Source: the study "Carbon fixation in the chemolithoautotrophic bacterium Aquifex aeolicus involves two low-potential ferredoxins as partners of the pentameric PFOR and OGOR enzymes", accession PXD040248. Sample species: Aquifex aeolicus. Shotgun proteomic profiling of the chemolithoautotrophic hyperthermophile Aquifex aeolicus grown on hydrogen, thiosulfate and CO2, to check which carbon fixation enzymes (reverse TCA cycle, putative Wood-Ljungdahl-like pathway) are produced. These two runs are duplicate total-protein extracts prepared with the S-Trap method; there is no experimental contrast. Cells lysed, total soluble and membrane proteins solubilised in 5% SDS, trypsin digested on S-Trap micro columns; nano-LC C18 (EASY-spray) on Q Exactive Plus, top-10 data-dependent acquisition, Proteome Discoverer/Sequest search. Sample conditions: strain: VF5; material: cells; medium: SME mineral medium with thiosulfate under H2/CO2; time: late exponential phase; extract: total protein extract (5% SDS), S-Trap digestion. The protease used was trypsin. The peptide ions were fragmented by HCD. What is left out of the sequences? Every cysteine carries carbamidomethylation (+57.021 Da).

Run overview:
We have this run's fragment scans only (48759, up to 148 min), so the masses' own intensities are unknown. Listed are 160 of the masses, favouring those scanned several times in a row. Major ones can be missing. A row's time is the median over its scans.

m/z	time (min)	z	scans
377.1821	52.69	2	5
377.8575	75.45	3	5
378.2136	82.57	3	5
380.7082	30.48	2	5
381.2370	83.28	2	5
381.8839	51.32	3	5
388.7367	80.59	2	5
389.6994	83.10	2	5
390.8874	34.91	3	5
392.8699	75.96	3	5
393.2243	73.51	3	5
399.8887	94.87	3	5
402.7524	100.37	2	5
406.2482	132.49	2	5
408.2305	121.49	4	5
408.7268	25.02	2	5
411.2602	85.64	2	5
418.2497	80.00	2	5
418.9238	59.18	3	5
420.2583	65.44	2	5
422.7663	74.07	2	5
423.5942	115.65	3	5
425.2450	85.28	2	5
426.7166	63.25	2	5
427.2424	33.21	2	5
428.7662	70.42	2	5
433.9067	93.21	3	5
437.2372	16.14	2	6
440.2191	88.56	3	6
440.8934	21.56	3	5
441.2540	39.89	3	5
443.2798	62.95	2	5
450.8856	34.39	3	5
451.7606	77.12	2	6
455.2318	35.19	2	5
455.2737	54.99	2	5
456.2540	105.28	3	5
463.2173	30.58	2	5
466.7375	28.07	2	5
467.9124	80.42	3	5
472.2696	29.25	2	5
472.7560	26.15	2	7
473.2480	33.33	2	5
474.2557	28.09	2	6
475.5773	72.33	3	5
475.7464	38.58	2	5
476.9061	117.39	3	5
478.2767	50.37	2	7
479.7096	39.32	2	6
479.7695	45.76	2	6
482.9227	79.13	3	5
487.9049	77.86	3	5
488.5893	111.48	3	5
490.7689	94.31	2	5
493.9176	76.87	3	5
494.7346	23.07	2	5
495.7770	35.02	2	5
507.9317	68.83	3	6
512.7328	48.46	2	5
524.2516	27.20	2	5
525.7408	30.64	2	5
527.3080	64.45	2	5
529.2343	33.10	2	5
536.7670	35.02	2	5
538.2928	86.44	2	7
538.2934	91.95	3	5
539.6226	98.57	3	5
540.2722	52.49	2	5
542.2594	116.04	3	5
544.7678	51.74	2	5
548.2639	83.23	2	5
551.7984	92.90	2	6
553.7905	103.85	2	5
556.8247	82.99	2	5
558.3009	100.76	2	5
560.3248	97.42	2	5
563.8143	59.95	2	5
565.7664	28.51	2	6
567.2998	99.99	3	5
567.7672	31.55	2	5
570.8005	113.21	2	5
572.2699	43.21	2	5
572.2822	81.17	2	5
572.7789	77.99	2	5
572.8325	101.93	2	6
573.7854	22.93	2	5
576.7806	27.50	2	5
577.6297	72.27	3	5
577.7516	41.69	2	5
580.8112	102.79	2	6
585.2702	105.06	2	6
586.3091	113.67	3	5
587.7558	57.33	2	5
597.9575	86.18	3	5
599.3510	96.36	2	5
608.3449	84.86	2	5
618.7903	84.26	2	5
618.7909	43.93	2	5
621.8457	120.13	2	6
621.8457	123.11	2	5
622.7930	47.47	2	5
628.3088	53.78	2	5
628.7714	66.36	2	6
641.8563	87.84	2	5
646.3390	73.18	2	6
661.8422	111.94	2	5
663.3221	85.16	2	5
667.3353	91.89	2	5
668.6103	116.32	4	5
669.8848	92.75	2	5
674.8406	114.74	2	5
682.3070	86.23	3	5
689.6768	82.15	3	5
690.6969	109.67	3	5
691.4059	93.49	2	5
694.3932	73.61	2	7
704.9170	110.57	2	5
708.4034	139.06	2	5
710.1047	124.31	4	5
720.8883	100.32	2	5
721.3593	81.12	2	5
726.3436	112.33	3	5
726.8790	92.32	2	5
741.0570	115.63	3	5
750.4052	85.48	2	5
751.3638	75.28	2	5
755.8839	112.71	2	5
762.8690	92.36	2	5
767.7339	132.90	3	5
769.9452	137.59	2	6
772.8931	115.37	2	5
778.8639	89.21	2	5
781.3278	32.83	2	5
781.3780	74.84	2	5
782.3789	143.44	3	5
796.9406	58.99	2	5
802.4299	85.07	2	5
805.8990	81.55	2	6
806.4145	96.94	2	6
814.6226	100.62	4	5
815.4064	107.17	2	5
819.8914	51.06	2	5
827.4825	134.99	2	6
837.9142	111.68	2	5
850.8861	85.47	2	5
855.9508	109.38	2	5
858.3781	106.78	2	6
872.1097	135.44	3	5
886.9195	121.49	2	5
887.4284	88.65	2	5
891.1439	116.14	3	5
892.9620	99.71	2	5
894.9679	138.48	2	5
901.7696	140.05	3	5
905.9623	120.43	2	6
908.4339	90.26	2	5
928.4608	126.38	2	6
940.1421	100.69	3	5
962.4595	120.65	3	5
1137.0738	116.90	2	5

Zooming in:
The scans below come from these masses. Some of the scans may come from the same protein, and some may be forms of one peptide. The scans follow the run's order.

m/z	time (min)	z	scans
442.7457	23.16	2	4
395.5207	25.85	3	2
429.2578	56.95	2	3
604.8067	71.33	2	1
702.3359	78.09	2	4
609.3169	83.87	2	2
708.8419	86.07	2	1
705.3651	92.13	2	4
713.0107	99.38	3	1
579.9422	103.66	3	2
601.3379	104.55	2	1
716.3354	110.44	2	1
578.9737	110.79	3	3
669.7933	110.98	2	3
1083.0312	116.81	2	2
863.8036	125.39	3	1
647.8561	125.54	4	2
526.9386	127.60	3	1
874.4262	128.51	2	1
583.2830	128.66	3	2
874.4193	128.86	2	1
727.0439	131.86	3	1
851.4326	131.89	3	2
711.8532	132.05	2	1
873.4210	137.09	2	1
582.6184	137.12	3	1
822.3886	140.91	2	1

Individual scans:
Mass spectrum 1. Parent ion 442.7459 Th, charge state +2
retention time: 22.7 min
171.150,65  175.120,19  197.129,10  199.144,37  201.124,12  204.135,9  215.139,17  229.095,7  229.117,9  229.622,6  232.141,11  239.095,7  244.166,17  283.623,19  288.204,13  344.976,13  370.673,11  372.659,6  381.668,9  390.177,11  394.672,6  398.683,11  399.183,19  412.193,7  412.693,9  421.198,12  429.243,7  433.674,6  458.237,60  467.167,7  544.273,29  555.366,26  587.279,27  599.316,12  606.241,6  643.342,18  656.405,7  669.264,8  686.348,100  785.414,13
Peak assignments: 175.120: y1; 232.141: y2; 458.237: y4; 229.622: y4^2+; 587.279: y5; 686.348: y6; 785.414: y7; 199.144: b2; 171.150: a2; 201.124: internal-VE-CO; 229.117: internal-VE
Call: VVVEPEGR - 99%
Protein: mannose-1-phosphate guanylyltransferase (xanB, O66852)

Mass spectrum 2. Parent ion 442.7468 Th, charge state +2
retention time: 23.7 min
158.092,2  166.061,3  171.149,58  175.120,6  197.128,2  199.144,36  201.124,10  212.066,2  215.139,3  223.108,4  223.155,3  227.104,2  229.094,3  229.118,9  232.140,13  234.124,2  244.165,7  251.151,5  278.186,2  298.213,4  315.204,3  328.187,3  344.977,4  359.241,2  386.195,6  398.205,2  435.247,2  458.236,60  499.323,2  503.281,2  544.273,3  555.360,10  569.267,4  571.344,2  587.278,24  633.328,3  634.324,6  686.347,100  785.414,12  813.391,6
Same precursor as scan 1. Shared peaks include scan 1's b2, y1, y2, y4, y5, y6 and y7.
Peak assignments: 175.120: y1; 232.140: y2; 458.236: y4; 587.278: y5; 686.347: y6; 785.414: y7; 199.144: b2; 298.213: b3; 158.092: y1-NH3; 569.267: y5-H2O; 171.149: a2; 201.124: internal-VE-CO; 227.104: internal-EP; 229.118: internal-VE; 328.187: internal-VVE
Call: VVVEPEGR - 99%
Protein: mannose-1-phosphate guanylyltransferase (xanB, O66852)

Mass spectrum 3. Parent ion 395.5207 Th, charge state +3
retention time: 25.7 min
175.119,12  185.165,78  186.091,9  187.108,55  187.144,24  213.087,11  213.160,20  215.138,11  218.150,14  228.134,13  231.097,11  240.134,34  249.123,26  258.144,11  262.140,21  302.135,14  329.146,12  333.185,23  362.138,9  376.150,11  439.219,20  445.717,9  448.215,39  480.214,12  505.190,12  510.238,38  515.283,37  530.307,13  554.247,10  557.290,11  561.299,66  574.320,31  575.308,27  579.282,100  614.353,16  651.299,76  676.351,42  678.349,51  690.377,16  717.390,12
Peak assignments: 439.219: y3; 554.247: y4; 651.299: y5; 258.144: y2-H2O; 445.717: y7-H2O^2+; 510.238: y8-H2O^2+; 249.123: a2
Call: FEEKPDYEK - 90%
Protein: mannose-1-phosphate guanylyltransferase (xanB, O66852)

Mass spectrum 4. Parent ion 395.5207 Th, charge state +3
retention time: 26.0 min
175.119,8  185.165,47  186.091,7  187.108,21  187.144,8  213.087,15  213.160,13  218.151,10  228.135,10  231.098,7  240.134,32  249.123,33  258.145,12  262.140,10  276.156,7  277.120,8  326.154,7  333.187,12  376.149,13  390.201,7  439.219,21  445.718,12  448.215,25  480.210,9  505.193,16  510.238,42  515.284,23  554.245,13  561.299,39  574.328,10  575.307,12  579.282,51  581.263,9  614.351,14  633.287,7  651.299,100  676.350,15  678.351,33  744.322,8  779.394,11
Same precursor as scan 3 and at about the same time. Shared peaks include that scan's y3, y4 and y5.
Peak assignments: 276.156: y2; 439.219: y3; 554.245: y4; 651.299: y5; 326.154: y5^2+; 779.394: y6; 390.201: y6^2+; 277.120: b2; 258.145: y2-H2O; 633.287: y5-H2O; 445.718: y7-H2O^2+; 510.238: y8-H2O^2+; 249.123: a2; 376.149: internal-PDY; 505.193: internal-PDYE
Call: FEEKPDYEK - 99%
Protein: mannose-1-phosphate guanylyltransferase (xanB, O66852)

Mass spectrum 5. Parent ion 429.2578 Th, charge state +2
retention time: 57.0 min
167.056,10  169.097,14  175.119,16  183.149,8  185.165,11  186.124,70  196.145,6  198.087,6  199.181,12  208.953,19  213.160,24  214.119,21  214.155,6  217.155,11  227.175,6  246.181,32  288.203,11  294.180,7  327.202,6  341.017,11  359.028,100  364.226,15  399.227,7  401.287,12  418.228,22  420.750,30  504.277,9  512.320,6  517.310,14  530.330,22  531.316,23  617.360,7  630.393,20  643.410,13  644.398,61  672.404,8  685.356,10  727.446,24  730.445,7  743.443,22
Peak assignments: 246.181: y2; 418.228: y4; 531.316: y5; 644.398: y6; 214.119: b2; 327.202: b3; 186.124: a2; 420.750: precursor-NH3^2+; 399.227: internal-LIGD
Call: NVLIGDVK - 99%
Protein: mannose-1-phosphate guanylyltransferase (xanB, O66852)

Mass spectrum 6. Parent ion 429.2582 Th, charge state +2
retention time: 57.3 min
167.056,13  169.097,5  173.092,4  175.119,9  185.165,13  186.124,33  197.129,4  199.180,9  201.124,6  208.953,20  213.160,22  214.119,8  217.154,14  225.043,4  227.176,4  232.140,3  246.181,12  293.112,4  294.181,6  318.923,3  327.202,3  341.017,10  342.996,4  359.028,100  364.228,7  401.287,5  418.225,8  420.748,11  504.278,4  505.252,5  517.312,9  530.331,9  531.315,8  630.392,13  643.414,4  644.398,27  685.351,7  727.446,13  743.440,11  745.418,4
The same precursor as scan 5 and at about the same time. Recurring here: that scan's b2, b3, y2, y4, y5 and y6.
Peak assignments: 246.181: y2; 418.225: y4; 531.315: y5; 644.398: y6; 214.119: b2; 327.202: b3; 186.124: a2; 420.748: precursor-NH3^2+
Call: NVLIGDVK - 99%
Protein: mannose-1-phosphate guanylyltransferase (xanB, O66852)

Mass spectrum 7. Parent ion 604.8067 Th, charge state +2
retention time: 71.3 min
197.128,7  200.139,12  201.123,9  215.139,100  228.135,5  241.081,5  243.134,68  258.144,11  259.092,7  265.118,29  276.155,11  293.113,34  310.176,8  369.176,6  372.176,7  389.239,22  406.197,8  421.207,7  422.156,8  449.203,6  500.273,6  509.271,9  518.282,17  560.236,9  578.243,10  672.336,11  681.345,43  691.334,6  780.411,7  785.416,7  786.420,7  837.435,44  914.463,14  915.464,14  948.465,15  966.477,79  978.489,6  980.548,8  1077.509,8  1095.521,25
Peak assignments: 276.155: y2; 389.239: y3; 518.282: y4; 681.345: y5; 780.411: y6; 837.435: y7; 966.477: y8; 1095.521: y9; 243.134: b2; 372.176: b3; 691.334: b6; 258.144: y2-H2O; 500.273: y4-H2O; 948.465: y8-H2O; 1077.509: y9-H2O; 215.139: a2; 241.081: internal-EE-H2O; 259.092: internal-EE; 406.197: internal-YEI; 449.203: internal-EGVY
Call: LEEGVYEIEK - 99%
Protein: mannose-1-phosphate guanylyltransferase (xanB, O66852)
Apparently also in the isolation window: YEELYAQYK/2 at m/z 603.79, with 293.113: b2; 310.176: y2; 422.156: b3; 509.271: y4; 672.336: y5; 785.416: y6; 914.463: y7

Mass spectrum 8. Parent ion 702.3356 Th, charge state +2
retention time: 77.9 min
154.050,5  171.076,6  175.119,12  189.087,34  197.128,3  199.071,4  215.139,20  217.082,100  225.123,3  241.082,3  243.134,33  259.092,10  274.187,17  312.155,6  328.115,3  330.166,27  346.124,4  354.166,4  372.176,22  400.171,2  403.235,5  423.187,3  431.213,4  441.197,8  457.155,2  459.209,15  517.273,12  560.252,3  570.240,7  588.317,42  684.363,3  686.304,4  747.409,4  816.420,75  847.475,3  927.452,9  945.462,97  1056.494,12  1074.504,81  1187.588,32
Peak assignments: 175.119: y1; 274.187: y2; 517.273: y4; 816.420: y7; 945.462: y8; 1074.504: y9; 1187.588: y10; 217.082: b2; 330.166: b3; 459.209: b4; 686.304: y6-NH3; 927.452: y8-H2O; 1056.494: y9-H2O; 199.071: b2-H2O; 312.155: b3-H2O; 441.197: b4-H2O; 570.240: b5-H2O; 189.087: a2; 431.213: a4; 215.139: internal-EL-CO; 225.123: internal-EL-H2O; 241.082: internal-EE-H2O; 243.134: internal-EL; 259.092: internal-EE; 354.166: internal-ELE-H2O; 372.176: internal-ELE
Call: SELEEIDANEVR - 99%
Protein: mannose-1-phosphate guanylyltransferase (xanB, O66852)

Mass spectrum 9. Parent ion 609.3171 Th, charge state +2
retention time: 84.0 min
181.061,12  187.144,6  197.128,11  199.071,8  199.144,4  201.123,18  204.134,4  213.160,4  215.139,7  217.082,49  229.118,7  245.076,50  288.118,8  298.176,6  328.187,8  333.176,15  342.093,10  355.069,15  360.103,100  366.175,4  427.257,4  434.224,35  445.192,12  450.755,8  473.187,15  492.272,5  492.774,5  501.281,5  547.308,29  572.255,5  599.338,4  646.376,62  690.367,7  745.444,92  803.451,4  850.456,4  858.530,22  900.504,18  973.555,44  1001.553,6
Peak assignments: 333.176: y3; 434.224: y4; 547.308: y5; 646.376: y6; 745.444: y7; 858.530: y8; 973.555: y9; 245.076: b2; 360.103: b3; 473.187: b4; 572.255: b5; 342.093: b3-H2O; 217.082: a2; 445.192: a4; 199.144: internal-VV; 201.123: internal-DI-CO; 213.160: internal-IV; 229.118: internal-DI; 288.118: internal-TGE; 328.187: internal-DIV; 427.257: internal-DIVV
Call: DEDIVVITGEK - 99%
Protein: mannose-1-phosphate guanylyltransferase (xanB, O66852)
Apparently also in the isolation window: ITTPLTDEVVK/2 at m/z 608.34, with 215.139: b2; 690.367: y6; 803.451: y7; 900.504: y8; 1001.553: y9

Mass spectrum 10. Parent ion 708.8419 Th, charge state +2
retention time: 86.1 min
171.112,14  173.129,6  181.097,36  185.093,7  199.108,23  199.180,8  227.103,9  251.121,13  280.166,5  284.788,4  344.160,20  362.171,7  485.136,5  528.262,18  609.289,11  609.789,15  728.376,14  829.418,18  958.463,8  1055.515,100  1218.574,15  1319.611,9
Peak assignments: 728.376: y6; 829.418: y7; 958.463: y8; 1055.515: y9; 528.262: y9^2+; 1218.574: y10; 609.789: y10^2+; 1319.611: y11; 199.108: b2; 362.171: b3; 181.097: b2-H2O; 344.160: b3-H2O; 171.112: a2; 227.103: internal-PE
Call: PTYPETGYGYIR - 99%
Protein: mannose-1-phosphate guanylyltransferase (xanB, O66852)

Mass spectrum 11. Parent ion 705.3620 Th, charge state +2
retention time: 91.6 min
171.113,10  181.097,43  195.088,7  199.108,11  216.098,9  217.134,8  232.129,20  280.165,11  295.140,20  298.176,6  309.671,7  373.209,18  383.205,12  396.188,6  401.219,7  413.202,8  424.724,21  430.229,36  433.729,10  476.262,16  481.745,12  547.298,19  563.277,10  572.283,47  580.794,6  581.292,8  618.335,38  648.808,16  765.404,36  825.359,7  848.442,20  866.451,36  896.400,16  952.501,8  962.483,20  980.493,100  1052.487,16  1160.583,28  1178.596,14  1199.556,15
Peak assignments: no assignments
Call: unknown

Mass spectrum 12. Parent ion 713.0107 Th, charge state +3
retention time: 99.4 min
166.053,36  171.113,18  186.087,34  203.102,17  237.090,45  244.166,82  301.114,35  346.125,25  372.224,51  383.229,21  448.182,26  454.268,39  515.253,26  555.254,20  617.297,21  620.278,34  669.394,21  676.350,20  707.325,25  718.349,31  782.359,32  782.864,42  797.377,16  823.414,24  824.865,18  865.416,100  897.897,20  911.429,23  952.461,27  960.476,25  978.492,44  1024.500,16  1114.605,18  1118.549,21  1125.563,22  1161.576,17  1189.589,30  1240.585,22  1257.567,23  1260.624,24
Peak assignments: 244.166: y2; 617.297: y10^2+; 707.325: b12^2+; 897.897: b15^2+
Call: VGDKEEFVHENESFFVPK - 60%
Protein: mannose-1-phosphate guanylyltransferase (xanB, O66852), if the peptide is right

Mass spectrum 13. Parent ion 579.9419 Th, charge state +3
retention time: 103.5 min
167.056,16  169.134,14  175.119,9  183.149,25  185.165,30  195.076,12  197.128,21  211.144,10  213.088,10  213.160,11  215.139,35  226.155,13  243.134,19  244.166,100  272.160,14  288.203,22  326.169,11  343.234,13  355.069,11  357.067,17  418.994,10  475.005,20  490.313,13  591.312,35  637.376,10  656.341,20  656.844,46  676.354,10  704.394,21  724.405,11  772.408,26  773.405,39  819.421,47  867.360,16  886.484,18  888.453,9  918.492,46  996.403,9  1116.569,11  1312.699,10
Peak assignments: 244.166: y2; 343.234: y3; 637.376: y5; 724.405: y6; 226.155: y2-H2O; 867.360: b7-H2O; 996.403: b8-H2O
Call: EEFVHENESFFVPK - 90%
Protein: mannose-1-phosphate guanylyltransferase (xanB, O66852)
Apparently also in the isolation window: EIVDITSDLR/2 at m/z 580.81, with 175.119: y1; 243.134: b2; 288.203: y2; 591.312: y5; 704.394: y6; 819.421: y7; 918.492: y8

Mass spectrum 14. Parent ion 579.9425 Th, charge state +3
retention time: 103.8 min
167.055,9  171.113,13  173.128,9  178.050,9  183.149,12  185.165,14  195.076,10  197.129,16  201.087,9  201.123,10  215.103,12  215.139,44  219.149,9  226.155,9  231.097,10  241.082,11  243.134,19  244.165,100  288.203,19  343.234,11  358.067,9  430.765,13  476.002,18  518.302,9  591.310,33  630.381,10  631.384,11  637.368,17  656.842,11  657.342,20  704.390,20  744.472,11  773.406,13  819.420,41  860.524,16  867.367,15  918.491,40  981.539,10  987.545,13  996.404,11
Same precursor as scan 13 and at about the same time. Recurring here: that scan's y2, y3 and y5.
Peak assignments: 244.165: y2; 343.234: y3; 637.368: y5; 226.155: y2-H2O; 241.082: b2-H2O; 867.367: b7-H2O; 996.404: b8-H2O; 231.097: a2
Call: EEFVHENESFFVPK - 60%
Protein: mannose-1-phosphate guanylyltransferase (xanB, O66852), if the peptide is right
Apparently also in the isolation window: EIVDITSDLR/2 at m/z 580.81, with 243.134: b2; 288.203: y2; 591.310: y5; 704.390: y6; 819.420: y7; 918.491: y8

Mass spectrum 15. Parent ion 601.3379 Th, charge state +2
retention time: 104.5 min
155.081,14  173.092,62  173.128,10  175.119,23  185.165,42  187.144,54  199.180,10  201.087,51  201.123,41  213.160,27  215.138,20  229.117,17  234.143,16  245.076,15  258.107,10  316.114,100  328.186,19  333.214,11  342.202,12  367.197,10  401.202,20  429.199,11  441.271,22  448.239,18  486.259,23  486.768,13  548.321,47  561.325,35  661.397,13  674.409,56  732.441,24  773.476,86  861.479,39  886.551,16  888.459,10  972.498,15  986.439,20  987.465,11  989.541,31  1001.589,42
Peak assignments: 234.143: y2; 333.214: y3; 448.239: y4; 561.325: y5; 674.409: y6; 773.476: y7; 886.551: y8; 1001.589: y9; 201.087: b2; 316.114: b3; 429.199: b4; 173.092: a2; 401.202: a4; 201.123: internal-DI-CO; 229.117: internal-DI; 245.076: internal-ED; 328.186: internal-DIV; 342.202: internal-ILD; 441.271: internal-DIVI
Call: AEDIVILDVSK - 99%
Protein: Ribosomal silencing factor RsfS (rsfS, O67309)
Apparently also in the isolation window: VLQEALPYIR/2 at m/z 601.35, with 175.119: y1; 213.160: b2; 548.321: y4; 732.441: y6; 861.479: y7; 989.541: y8

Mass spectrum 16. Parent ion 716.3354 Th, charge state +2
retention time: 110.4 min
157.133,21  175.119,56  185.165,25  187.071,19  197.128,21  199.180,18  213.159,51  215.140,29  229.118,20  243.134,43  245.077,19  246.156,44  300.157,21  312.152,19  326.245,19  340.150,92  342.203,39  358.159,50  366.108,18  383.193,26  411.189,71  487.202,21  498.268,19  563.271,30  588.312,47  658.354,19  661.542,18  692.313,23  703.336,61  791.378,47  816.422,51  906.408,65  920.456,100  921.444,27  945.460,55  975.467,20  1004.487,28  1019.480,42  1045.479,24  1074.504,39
Relative to scan 8, this peptide measures about 28.00 Da heavier. Shared peaks include scan 8's y1, y7, y8 and y9. Shifted by that mass: scan 8's b2 to 245.077, b3 to 358.159, b4 to 487.202.
Peak assignments: 175.119: y1; 588.312: y5; 703.336: y6; 816.422: y7; 945.460: y8; 1074.504: y9; 245.077: b2; 358.159: b3; 487.202: b4; 340.150: b3-H2O; 300.157: internal-IDA
Call: (fo)-SELEEIDANEVR - 85%
Protein: mannose-1-phosphate guanylyltransferase (xanB, O66852)

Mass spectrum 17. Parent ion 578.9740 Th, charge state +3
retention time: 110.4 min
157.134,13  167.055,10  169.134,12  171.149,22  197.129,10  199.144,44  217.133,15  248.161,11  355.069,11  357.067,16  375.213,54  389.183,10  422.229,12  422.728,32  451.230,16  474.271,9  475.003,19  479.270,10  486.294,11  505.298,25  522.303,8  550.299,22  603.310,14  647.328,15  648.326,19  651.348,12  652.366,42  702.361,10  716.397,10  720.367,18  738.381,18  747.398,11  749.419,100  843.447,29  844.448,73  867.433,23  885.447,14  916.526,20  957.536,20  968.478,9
Peak assignments: 248.161: y2; 505.298: y5; 652.366: y6; 749.419: y7; 375.213: y7^2+; 451.230: b4; 550.299: b5; 651.348: b6; 738.381: b7; 885.447: b8; 720.367: b7-H2O; 867.433: b8-H2O; 968.478: b9-H2O; 157.134: a2; 522.303: a5; 389.183: internal-PFGS; 603.310: internal-PFGSIT
Call: AIEHVTSFTPFGSITK - 99%
Protein: mannose-1-phosphate guanylyltransferase (xanB, O66852)

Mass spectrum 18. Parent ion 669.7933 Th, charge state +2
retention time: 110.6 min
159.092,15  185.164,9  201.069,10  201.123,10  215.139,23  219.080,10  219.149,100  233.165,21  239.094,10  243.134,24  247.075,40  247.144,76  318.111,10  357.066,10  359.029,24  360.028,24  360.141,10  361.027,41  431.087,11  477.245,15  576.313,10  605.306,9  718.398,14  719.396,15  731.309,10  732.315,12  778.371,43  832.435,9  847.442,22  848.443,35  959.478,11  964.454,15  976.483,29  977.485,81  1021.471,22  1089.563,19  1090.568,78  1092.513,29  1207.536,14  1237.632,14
Peak assignments: 477.245: y4; 576.313: y5; 778.371: y7; 964.454: y8; 1021.471: y9; 1092.513: y10; 1207.536: y11; 247.075: b2; 318.111: b3; 219.080: a2; 159.092: imm. W
Call: MDAGWSDVGSWK - 99%
Protein: mannose-1-phosphate guanylyltransferase (xanB, O66852)
Apparently also in the isolation window: VFIEETEELVK/2 at m/z 668.36, with 247.144: b2; 718.398: y6; 847.442: y7; 976.483: y8; 1089.563: y9

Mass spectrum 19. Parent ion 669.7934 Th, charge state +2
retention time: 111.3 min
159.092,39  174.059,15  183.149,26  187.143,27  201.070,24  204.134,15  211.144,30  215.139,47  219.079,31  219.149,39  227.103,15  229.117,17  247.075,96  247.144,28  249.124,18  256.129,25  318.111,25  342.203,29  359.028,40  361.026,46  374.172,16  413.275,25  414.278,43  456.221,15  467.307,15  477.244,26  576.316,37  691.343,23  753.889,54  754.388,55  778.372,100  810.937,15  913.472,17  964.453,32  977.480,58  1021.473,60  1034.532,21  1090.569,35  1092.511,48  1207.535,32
Same precursor as scan 18. Recurring here: scan 18's b3, y4, y5, y7, y8, y9, y10 and y11.
Peak assignments: 477.244: y4; 576.316: y5; 691.343: y6; 778.372: y7; 964.453: y8; 1021.473: y9; 1092.511: y10; 1207.535: y11; 247.075: b2; 318.111: b3; 219.079: a2; 159.092: imm. W
Call: MDAGWSDVGSWK - 99%
Protein: mannose-1-phosphate guanylyltransferase (xanB, O66852)

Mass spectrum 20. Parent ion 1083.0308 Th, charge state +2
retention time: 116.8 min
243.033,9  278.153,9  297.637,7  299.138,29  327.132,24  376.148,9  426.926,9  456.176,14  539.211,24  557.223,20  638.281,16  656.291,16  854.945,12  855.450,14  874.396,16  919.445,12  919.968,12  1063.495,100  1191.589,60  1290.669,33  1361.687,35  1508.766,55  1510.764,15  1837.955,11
Peak assignments: no assignments
Call: unassigned
Several fragments fit a peptide of similar m/z: YYETVFAVKPTLSEEEMK/2 at m/z 1082.53, with 278.153: y2; 327.132: b2; 456.176: b3; 557.223: b4; 656.291: b5; 874.396: b7; 1063.495: y9; 1191.589: y10; 1290.669: y11; 1508.766: y13

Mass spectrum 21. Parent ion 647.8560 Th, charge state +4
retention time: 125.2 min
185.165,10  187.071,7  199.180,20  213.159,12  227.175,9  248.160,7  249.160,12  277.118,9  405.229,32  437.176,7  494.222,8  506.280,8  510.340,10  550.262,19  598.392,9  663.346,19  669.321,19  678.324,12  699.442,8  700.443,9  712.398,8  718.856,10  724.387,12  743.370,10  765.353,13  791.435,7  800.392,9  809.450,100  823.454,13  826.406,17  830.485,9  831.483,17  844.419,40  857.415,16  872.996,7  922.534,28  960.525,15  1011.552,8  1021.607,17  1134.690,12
Peak assignments: 510.340: y4; 712.398: y6; 809.450: y7; 405.229: y7^2+; 922.534: y8; 1021.607: y9; 1134.690: y10; 872.996: y16^2+; 743.370: b6; 844.419: b7; 678.324: b12^2+; 791.435: y7-H2O; 826.406: b7-H2O; 669.321: b12-H2O^2+; 718.856: b13-H2O^2+; 249.160: a2; 185.165: internal-VL-CO; 199.180: internal-LI-CO; 213.159: internal-VL; 227.175: internal-LI; 437.176: internal-PSDH; 550.262: internal-PSDHL; 663.346: internal-PSDHLI
Call: YLIHSETPPSETVLVLPSDHLIK - 90%
Protein: mannose-1-phosphate guanylyltransferase (xanB, O66852)

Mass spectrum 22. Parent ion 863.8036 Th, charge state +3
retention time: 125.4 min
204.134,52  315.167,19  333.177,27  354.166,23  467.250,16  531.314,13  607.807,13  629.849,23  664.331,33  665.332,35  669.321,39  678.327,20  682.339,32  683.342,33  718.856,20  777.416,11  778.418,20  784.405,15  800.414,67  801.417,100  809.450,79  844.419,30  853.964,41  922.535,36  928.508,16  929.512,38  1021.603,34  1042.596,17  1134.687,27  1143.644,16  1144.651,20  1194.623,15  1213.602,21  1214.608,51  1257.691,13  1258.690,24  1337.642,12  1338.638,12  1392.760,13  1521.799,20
Peak assignments: 809.450: y7; 922.535: y8; 1021.603: y9; 1134.687: y10; 844.419: b7; 678.327: b12^2+; 784.405: b14^2+; 1337.642: b12-H2O; 669.321: b12-H2O^2+; 718.856: b13-H2O^2+; 1338.638: b12-H2O 13C
Call: YLIHSETPPSETVLVLPSDHLIK as its M+1 isotope - 90%
Protein: mannose-1-phosphate guanylyltransferase (xanB, O66852)

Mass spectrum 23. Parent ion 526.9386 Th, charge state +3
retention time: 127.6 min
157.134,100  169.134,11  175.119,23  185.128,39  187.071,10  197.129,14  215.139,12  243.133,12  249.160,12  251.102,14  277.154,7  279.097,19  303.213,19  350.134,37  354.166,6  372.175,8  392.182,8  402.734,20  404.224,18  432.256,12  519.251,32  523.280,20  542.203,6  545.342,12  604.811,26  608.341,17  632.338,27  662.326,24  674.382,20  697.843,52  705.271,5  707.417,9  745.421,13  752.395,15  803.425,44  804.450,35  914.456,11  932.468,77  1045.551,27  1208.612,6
Peak assignments: 175.119: y1; 303.213: y2; 432.256: y3; 545.342: y4; 674.382: y5; 803.425: y6; 932.468: y7; 1045.551: y8; 523.280: y8^2+; 1208.612: y9; 604.811: y9^2+; 662.326: y10^2+; 697.843: y11^2+; 185.128: b2; 914.456: y7-H2O; 157.134: a2; 187.071: internal-AD; 215.139: internal-LE-CO; 243.133: internal-LE; 249.160: internal-YL-CO; 251.102: internal-DY-CO; 277.154: internal-YL; 279.097: internal-DY; 350.134: internal-ADY; 354.166: internal-LEE-H2O; 372.175: internal-LEE; 392.182: internal-DYL
Call: ALADYLEEELEKR - 99%
Protein: Ribosomal silencing factor RsfS (rsfS, O67309)
Apparently also in the isolation window: EESVDYLLLDTAGR/3 at m/z 527.60, with 404.224: y4; 519.251: y5; 632.338: y6; 745.421: y7

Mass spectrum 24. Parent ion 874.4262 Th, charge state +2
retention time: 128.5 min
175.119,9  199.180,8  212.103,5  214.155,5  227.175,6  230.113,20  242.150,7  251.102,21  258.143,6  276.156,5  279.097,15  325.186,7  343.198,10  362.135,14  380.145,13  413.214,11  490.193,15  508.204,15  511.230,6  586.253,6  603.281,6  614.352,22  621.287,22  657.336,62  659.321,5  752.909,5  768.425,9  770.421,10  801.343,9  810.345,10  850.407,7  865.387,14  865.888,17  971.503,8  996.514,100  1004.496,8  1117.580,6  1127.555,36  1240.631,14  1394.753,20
Peak assignments: 276.156: y2; 413.214: y3; 657.336: y5; 770.421: y6; 996.514: y8; 1127.555: y9; 1240.631: y10; 279.097: b2; 380.145: b3; 508.204: b4; 621.287: b5; 258.143: y2-H2O; 362.135: b3-H2O; 490.193: b4-H2O; 603.281: b5-H2O; 251.102: a2; 212.103: internal-TQ-H2O; 214.155: internal-QL-CO; 230.113: internal-TQ; 242.150: internal-QL; 325.186: internal-TQL-H2O; 343.198: internal-TQL; 511.230: internal-PFHE
Call: DYTQLMPEIPFHEK - 90%
Protein: mannose-1-phosphate guanylyltransferase (xanB, O66852)

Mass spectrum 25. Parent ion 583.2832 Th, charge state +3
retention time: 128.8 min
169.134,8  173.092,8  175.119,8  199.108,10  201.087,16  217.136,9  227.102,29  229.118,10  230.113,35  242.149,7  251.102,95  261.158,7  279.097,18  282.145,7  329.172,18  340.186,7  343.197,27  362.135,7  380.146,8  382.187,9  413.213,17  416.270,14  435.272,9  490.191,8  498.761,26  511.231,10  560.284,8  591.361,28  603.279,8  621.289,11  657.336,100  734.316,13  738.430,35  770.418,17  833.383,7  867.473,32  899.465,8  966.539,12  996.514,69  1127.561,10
Same neutral mass as scan 24, in a different charge state and at about the same time. Recurring here: that scan's b2, b3, b5, y3, y5, y6, y8 and y9.
Peak assignments: 413.213: y3; 560.284: y4; 657.336: y5; 329.172: y5^2+; 770.418: y6; 899.465: y7; 996.514: y8; 498.761: y8^2+; 1127.561: y9; 279.097: b2; 380.146: b3; 621.289: b5; 362.135: b3-H2O; 490.191: b4-H2O; 603.279: b5-H2O; 734.316: b6-H2O; 251.102: a2; 199.108: internal-PE-CO; 227.102: internal-PE; 230.113: internal-TQ; 242.149: internal-QL; 340.186: internal-PEI; 343.197: internal-TQL; 382.187: internal-PFH; 511.231: internal-PFHE
Call: DYTQLMPEIPFHEK - 99%
Protein: mannose-1-phosphate guanylyltransferase (xanB, O66852)
Apparently also in the isolation window: EAVEFGVLFR/2 at m/z 583.81, with 175.119: y1; 201.087: b2; 435.272: y3; 591.361: y5; 738.430: y6; 867.473: y7; 966.539: y8

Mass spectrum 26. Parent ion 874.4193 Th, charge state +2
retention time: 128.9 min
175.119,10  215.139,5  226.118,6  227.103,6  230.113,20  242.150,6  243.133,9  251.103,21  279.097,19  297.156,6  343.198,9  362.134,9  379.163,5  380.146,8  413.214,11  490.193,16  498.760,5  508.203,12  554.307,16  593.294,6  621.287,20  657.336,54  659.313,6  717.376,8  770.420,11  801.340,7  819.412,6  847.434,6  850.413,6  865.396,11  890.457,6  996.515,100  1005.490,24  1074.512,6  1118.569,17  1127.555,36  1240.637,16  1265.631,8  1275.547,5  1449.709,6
Same neutral mass as scan 25, in a different charge state and at about the same time. Shared peaks include that scan's b3, b5, y3, y5, y6, y8, y8^2+ and y9.
Peak assignments: 413.214: y3; 657.336: y5; 770.420: y6; 996.515: y8; 498.760: y8^2+; 1127.555: y9; 1240.637: y10; 279.097: b2; 380.146: b3; 508.203: b4; 621.287: b5; 362.134: b3-H2O; 490.193: b4-H2O; 251.103: a2; 593.294: a5; 215.139: internal-EI-CO; 227.103: internal-PE; 230.113: internal-TQ; 242.150: internal-QL; 243.133: internal-EI; 343.198: internal-TQL
Call: DYTQLMPEIPFHEK - 99%
Protein: mannose-1-phosphate guanylyltransferase (xanB, O66852)

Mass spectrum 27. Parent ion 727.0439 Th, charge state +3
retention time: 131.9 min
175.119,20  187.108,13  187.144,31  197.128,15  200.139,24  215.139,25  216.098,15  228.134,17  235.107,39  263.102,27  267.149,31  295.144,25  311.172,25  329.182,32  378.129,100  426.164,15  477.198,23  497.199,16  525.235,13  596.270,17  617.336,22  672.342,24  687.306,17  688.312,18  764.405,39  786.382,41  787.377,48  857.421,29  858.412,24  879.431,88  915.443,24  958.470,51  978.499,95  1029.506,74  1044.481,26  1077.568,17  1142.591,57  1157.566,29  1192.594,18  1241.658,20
Peak assignments: 175.119: y1; 672.342: y6; 786.382: y7; 857.421: y8; 958.470: y9; 1029.506: y10; 1142.591: y11; 1241.658: y12; 215.139: b2; 329.182: b3; 197.128: b2-H2O; 311.172: b3-H2O; 187.144: a2; 426.164: internal-DYF; 497.199: internal-ADYF; 525.235: internal-DYFV
Call: LTNLADYFVIATANSTTHAR - 99%
Protein: Ribosomal silencing factor RsfS (rsfS, O67309)

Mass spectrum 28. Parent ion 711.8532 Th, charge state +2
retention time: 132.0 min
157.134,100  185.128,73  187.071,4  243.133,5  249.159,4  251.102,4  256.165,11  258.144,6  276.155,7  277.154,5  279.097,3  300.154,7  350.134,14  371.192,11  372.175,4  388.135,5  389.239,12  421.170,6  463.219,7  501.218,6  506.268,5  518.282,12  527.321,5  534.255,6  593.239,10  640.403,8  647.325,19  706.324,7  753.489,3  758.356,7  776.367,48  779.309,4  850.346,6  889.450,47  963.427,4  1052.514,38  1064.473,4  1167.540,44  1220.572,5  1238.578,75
Against scan 23, this peptide measures about 156.10 Da lighter. Recurring here: scan 23's b2. Shifted by that mass: that scan's y3 to 276.155 (y2 here), y4 to 389.239 (y3 here), y5 to 518.282 (y4 here), y6 to 647.325 (y5 here), y8 to 889.450 (y7 here).
Peak assignments: 276.155: y2; 389.239: y3; 518.282: y4; 647.325: y5; 889.450: y7; 1052.514: y8; 1167.540: y9; 1238.578: y10; 185.128: b2; 256.165: b3; 371.192: b4; 534.255: b5; 258.144: y2-H2O; 758.356: y6-H2O; 1220.572: y10-H2O; 157.134: a2; 187.071: internal-AD; 243.133: internal-LE; 249.159: internal-YL-CO; 251.102: internal-DY-CO; 277.154: internal-YL; 279.097: internal-DY; 300.154: internal-LAD; 350.134: internal-ADY; 372.175: internal-LEE; 388.135: internal-EEE; 463.219: internal-LADY; 501.218: internal-LEEE
Call: ALADYLEEELEK - 99%
Protein: Ribosomal silencing factor RsfS (rsfS, O67309)

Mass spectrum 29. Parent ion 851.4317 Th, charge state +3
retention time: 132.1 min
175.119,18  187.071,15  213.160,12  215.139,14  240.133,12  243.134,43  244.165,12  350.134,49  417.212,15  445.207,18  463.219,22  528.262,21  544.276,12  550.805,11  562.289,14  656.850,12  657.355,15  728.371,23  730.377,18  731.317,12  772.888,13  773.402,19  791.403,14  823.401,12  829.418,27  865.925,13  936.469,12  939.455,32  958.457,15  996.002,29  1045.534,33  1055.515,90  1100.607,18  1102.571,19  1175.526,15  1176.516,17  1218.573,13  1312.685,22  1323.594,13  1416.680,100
Relative to scan 10, the neutral mass is about 1135.60 Da heavier. Recurring here: scan 10's y6, y7, y8, y9, y9^2+ and y10.
Peak assignments: 175.119: y1; 728.371: y6; 829.418: y7; 958.457: y8; 1055.515: y9; 528.262: y9^2+; 1218.573: y10; 1416.680: y12; 772.888: y13^2+; 865.925: y15^2+; 939.455: y16^2+; 996.002: y17^2+; 1045.534: y18^2+; 187.071: b2; 350.134: b3; 463.219: b4; 562.289: b5; 445.207: b4-H2O; 544.276: b5-H2O; 657.355: b6-H2O; 213.160: internal-IV
Call: EGYIVLFGEKPTYPETGYGYIR - 99%
Protein: mannose-1-phosphate guanylyltransferase (xanB, O66852)

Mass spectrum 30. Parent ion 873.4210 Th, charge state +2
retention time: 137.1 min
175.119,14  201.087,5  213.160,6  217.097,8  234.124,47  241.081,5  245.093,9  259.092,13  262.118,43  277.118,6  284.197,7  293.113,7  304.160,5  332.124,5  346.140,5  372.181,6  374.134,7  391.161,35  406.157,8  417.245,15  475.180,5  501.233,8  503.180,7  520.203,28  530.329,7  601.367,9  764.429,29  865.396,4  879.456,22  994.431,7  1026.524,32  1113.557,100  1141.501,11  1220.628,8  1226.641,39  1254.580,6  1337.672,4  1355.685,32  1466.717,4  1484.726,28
Peak assignments: 175.119: y1; 304.160: y2; 417.245: y3; 530.329: y4; 601.367: y5; 764.429: y6; 879.456: y7; 1026.524: y8; 1113.557: y9; 1226.641: y10; 1355.685: y11; 1484.726: y12; 262.118: b2; 391.161: b3; 520.203: b4; 1337.672: y11-H2O; 1466.717: y12-H2O; 245.093: b2-NH3; 374.134: b3-NH3; 503.180: b4-NH3; 234.124: a2; 241.081: internal-EE-H2O; 259.092: internal-EE; 277.118: internal-FE; 406.157: internal-FEE
Call: NFEEISFDYAILER - 99%
Protein: mannose-1-phosphate guanylyltransferase (xanB, O66852)
Apparently also in the isolation window: EAYELFENMMENVK/2 at m/z 873.89, with 201.087: b2; 865.396: y7; 994.431: y8; 1141.501: y9; 1254.580: y10

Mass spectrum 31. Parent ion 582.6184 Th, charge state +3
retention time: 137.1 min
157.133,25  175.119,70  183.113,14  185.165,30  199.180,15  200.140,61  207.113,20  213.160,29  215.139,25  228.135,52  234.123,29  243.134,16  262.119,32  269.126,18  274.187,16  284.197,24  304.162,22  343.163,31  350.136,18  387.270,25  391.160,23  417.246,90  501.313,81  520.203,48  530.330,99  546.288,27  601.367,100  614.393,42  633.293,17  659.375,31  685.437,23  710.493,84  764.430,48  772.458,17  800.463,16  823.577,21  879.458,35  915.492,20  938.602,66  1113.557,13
Same neutral mass as scan 30, in a different charge state and at about the same time. The peaks in common include scan 30's y1, y2, y3, y4, y5, y6, y7 and y9.
Peak assignments: 175.119: y1; 304.162: y2; 417.246: y3; 530.330: y4; 601.367: y5; 764.430: y6; 879.458: y7; 1113.557: y9; 262.119: b2; 391.160: b3; 520.203: b4; 633.293: b5; 234.123: a2; 215.139: internal-EI-CO; 243.134: internal-EI; 350.136: internal-SFD
Call: NFEEISFDYAILER - 99%
Protein: mannose-1-phosphate guanylyltransferase (xanB, O66852)
Apparently also in the isolation window: VLAIQGTFDDALNIVR/3 at m/z 582.32, with 213.160: b2; 274.187: y2; 284.197: b3; 387.270: y3; 501.313: y4; 685.437: y6; 800.463: y7; 915.492: y8

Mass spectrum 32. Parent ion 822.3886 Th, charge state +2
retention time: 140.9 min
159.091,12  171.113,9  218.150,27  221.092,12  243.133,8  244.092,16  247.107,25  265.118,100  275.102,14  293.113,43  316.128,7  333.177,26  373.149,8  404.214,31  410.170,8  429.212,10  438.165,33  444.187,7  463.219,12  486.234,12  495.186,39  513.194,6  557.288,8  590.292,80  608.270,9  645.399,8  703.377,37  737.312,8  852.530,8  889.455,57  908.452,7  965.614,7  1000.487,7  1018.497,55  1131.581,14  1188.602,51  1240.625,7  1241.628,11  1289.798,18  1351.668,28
Peak assignments: 218.150: y2; 333.177: y3; 404.214: y4; 590.292: y5; 703.377: y6; 889.455: y7; 1018.497: y8; 1131.581: y9; 1188.602: y10; 1351.668: y11; 293.113: b2; 513.194: b4; 1000.487: y8-H2O; 557.288: y9-H2O^2+; 275.102: b2-H2O; 438.165: b3-H2O; 495.186: b4-H2O; 608.270: b5-H2O; 737.312: b6-H2O; 265.118: a2; 171.113: internal-GL; 221.092: internal-YG; 243.133: internal-LE; 316.128: internal-EW; 373.149: internal-WAD; 429.212: internal-LEW; 444.187: internal-WADA; 463.219: internal-YGLE; 486.234: internal-GLEW; 159.091: imm. W
Call: EYYGLEWIWADAK - 99%
Protein: Ribosomal silencing factor RsfS (rsfS, O67309)

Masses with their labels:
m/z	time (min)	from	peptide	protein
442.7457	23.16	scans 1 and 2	VVVEPEGR	xanB
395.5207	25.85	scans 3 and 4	FEEKPDYEK	xanB
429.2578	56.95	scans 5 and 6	NVLIGDVK	xanB
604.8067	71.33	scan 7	LEEGVYEIEK	xanB
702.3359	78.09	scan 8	SELEEIDANEVR	xanB
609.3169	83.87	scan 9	DEDIVVITGEK	xanB
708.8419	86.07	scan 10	PTYPETGYGYIR	xanB
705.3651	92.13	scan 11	unassigned	-
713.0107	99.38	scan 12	VGDKEEFVHENESFFVPK (uncertain)	xanB, if the peptide is right
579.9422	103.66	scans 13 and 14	EEFVHENESFFVPK	xanB
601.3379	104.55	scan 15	AEDIVILDVSK	rsfS
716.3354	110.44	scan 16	(fo)-SELEEIDANEVR	xanB
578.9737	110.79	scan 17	AIEHVTSFTPFGSITK	xanB
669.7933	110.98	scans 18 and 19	MDAGWSDVGSWK	xanB
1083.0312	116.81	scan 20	unassigned	-
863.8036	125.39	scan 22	YLIHSETPPSETVLVLPSDHLIK as its M+1 isotope	xanB
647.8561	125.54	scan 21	YLIHSETPPSETVLVLPSDHLIK	xanB
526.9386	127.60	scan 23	ALADYLEEELEKR	rsfS
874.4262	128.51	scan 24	DYTQLMPEIPFHEK	xanB
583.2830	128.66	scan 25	DYTQLMPEIPFHEK	xanB
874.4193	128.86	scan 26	DYTQLMPEIPFHEK	xanB
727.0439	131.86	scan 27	LTNLADYFVIATANSTTHAR	rsfS
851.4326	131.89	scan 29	EGYIVLFGEKPTYPETGYGYIR	xanB
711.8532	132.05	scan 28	ALADYLEEELEK	rsfS
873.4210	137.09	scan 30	NFEEISFDYAILER	xanB
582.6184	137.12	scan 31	NFEEISFDYAILER	xanB
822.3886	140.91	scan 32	EYYGLEWIWADAK	rsfS

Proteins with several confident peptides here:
- Scans 1, 2, 3, 4, 5, 6, 7, 8, 9, 10, 13, 16, 17, 18, 19, 21, 22, 24, 25, 26, 29, 30 and 31: 14 peptides of mannose-1-phosphate guanylyltransferase (xanB, O66852). These scans cover residues 49-59, 66-85, 97-119, 137-158, 163-181, 208-221, 231-244, 253-264, 277-284, 344-359 and 406-419 of its 453 residues. Scans 12 and 14 may belong here too.
- Scans 15, 23, 27, 28 and 32: 5 peptides of Ribosomal silencing factor RsfS (rsfS, O67309). These scans cover residues 16-59 and 93-105 of its 109 residues.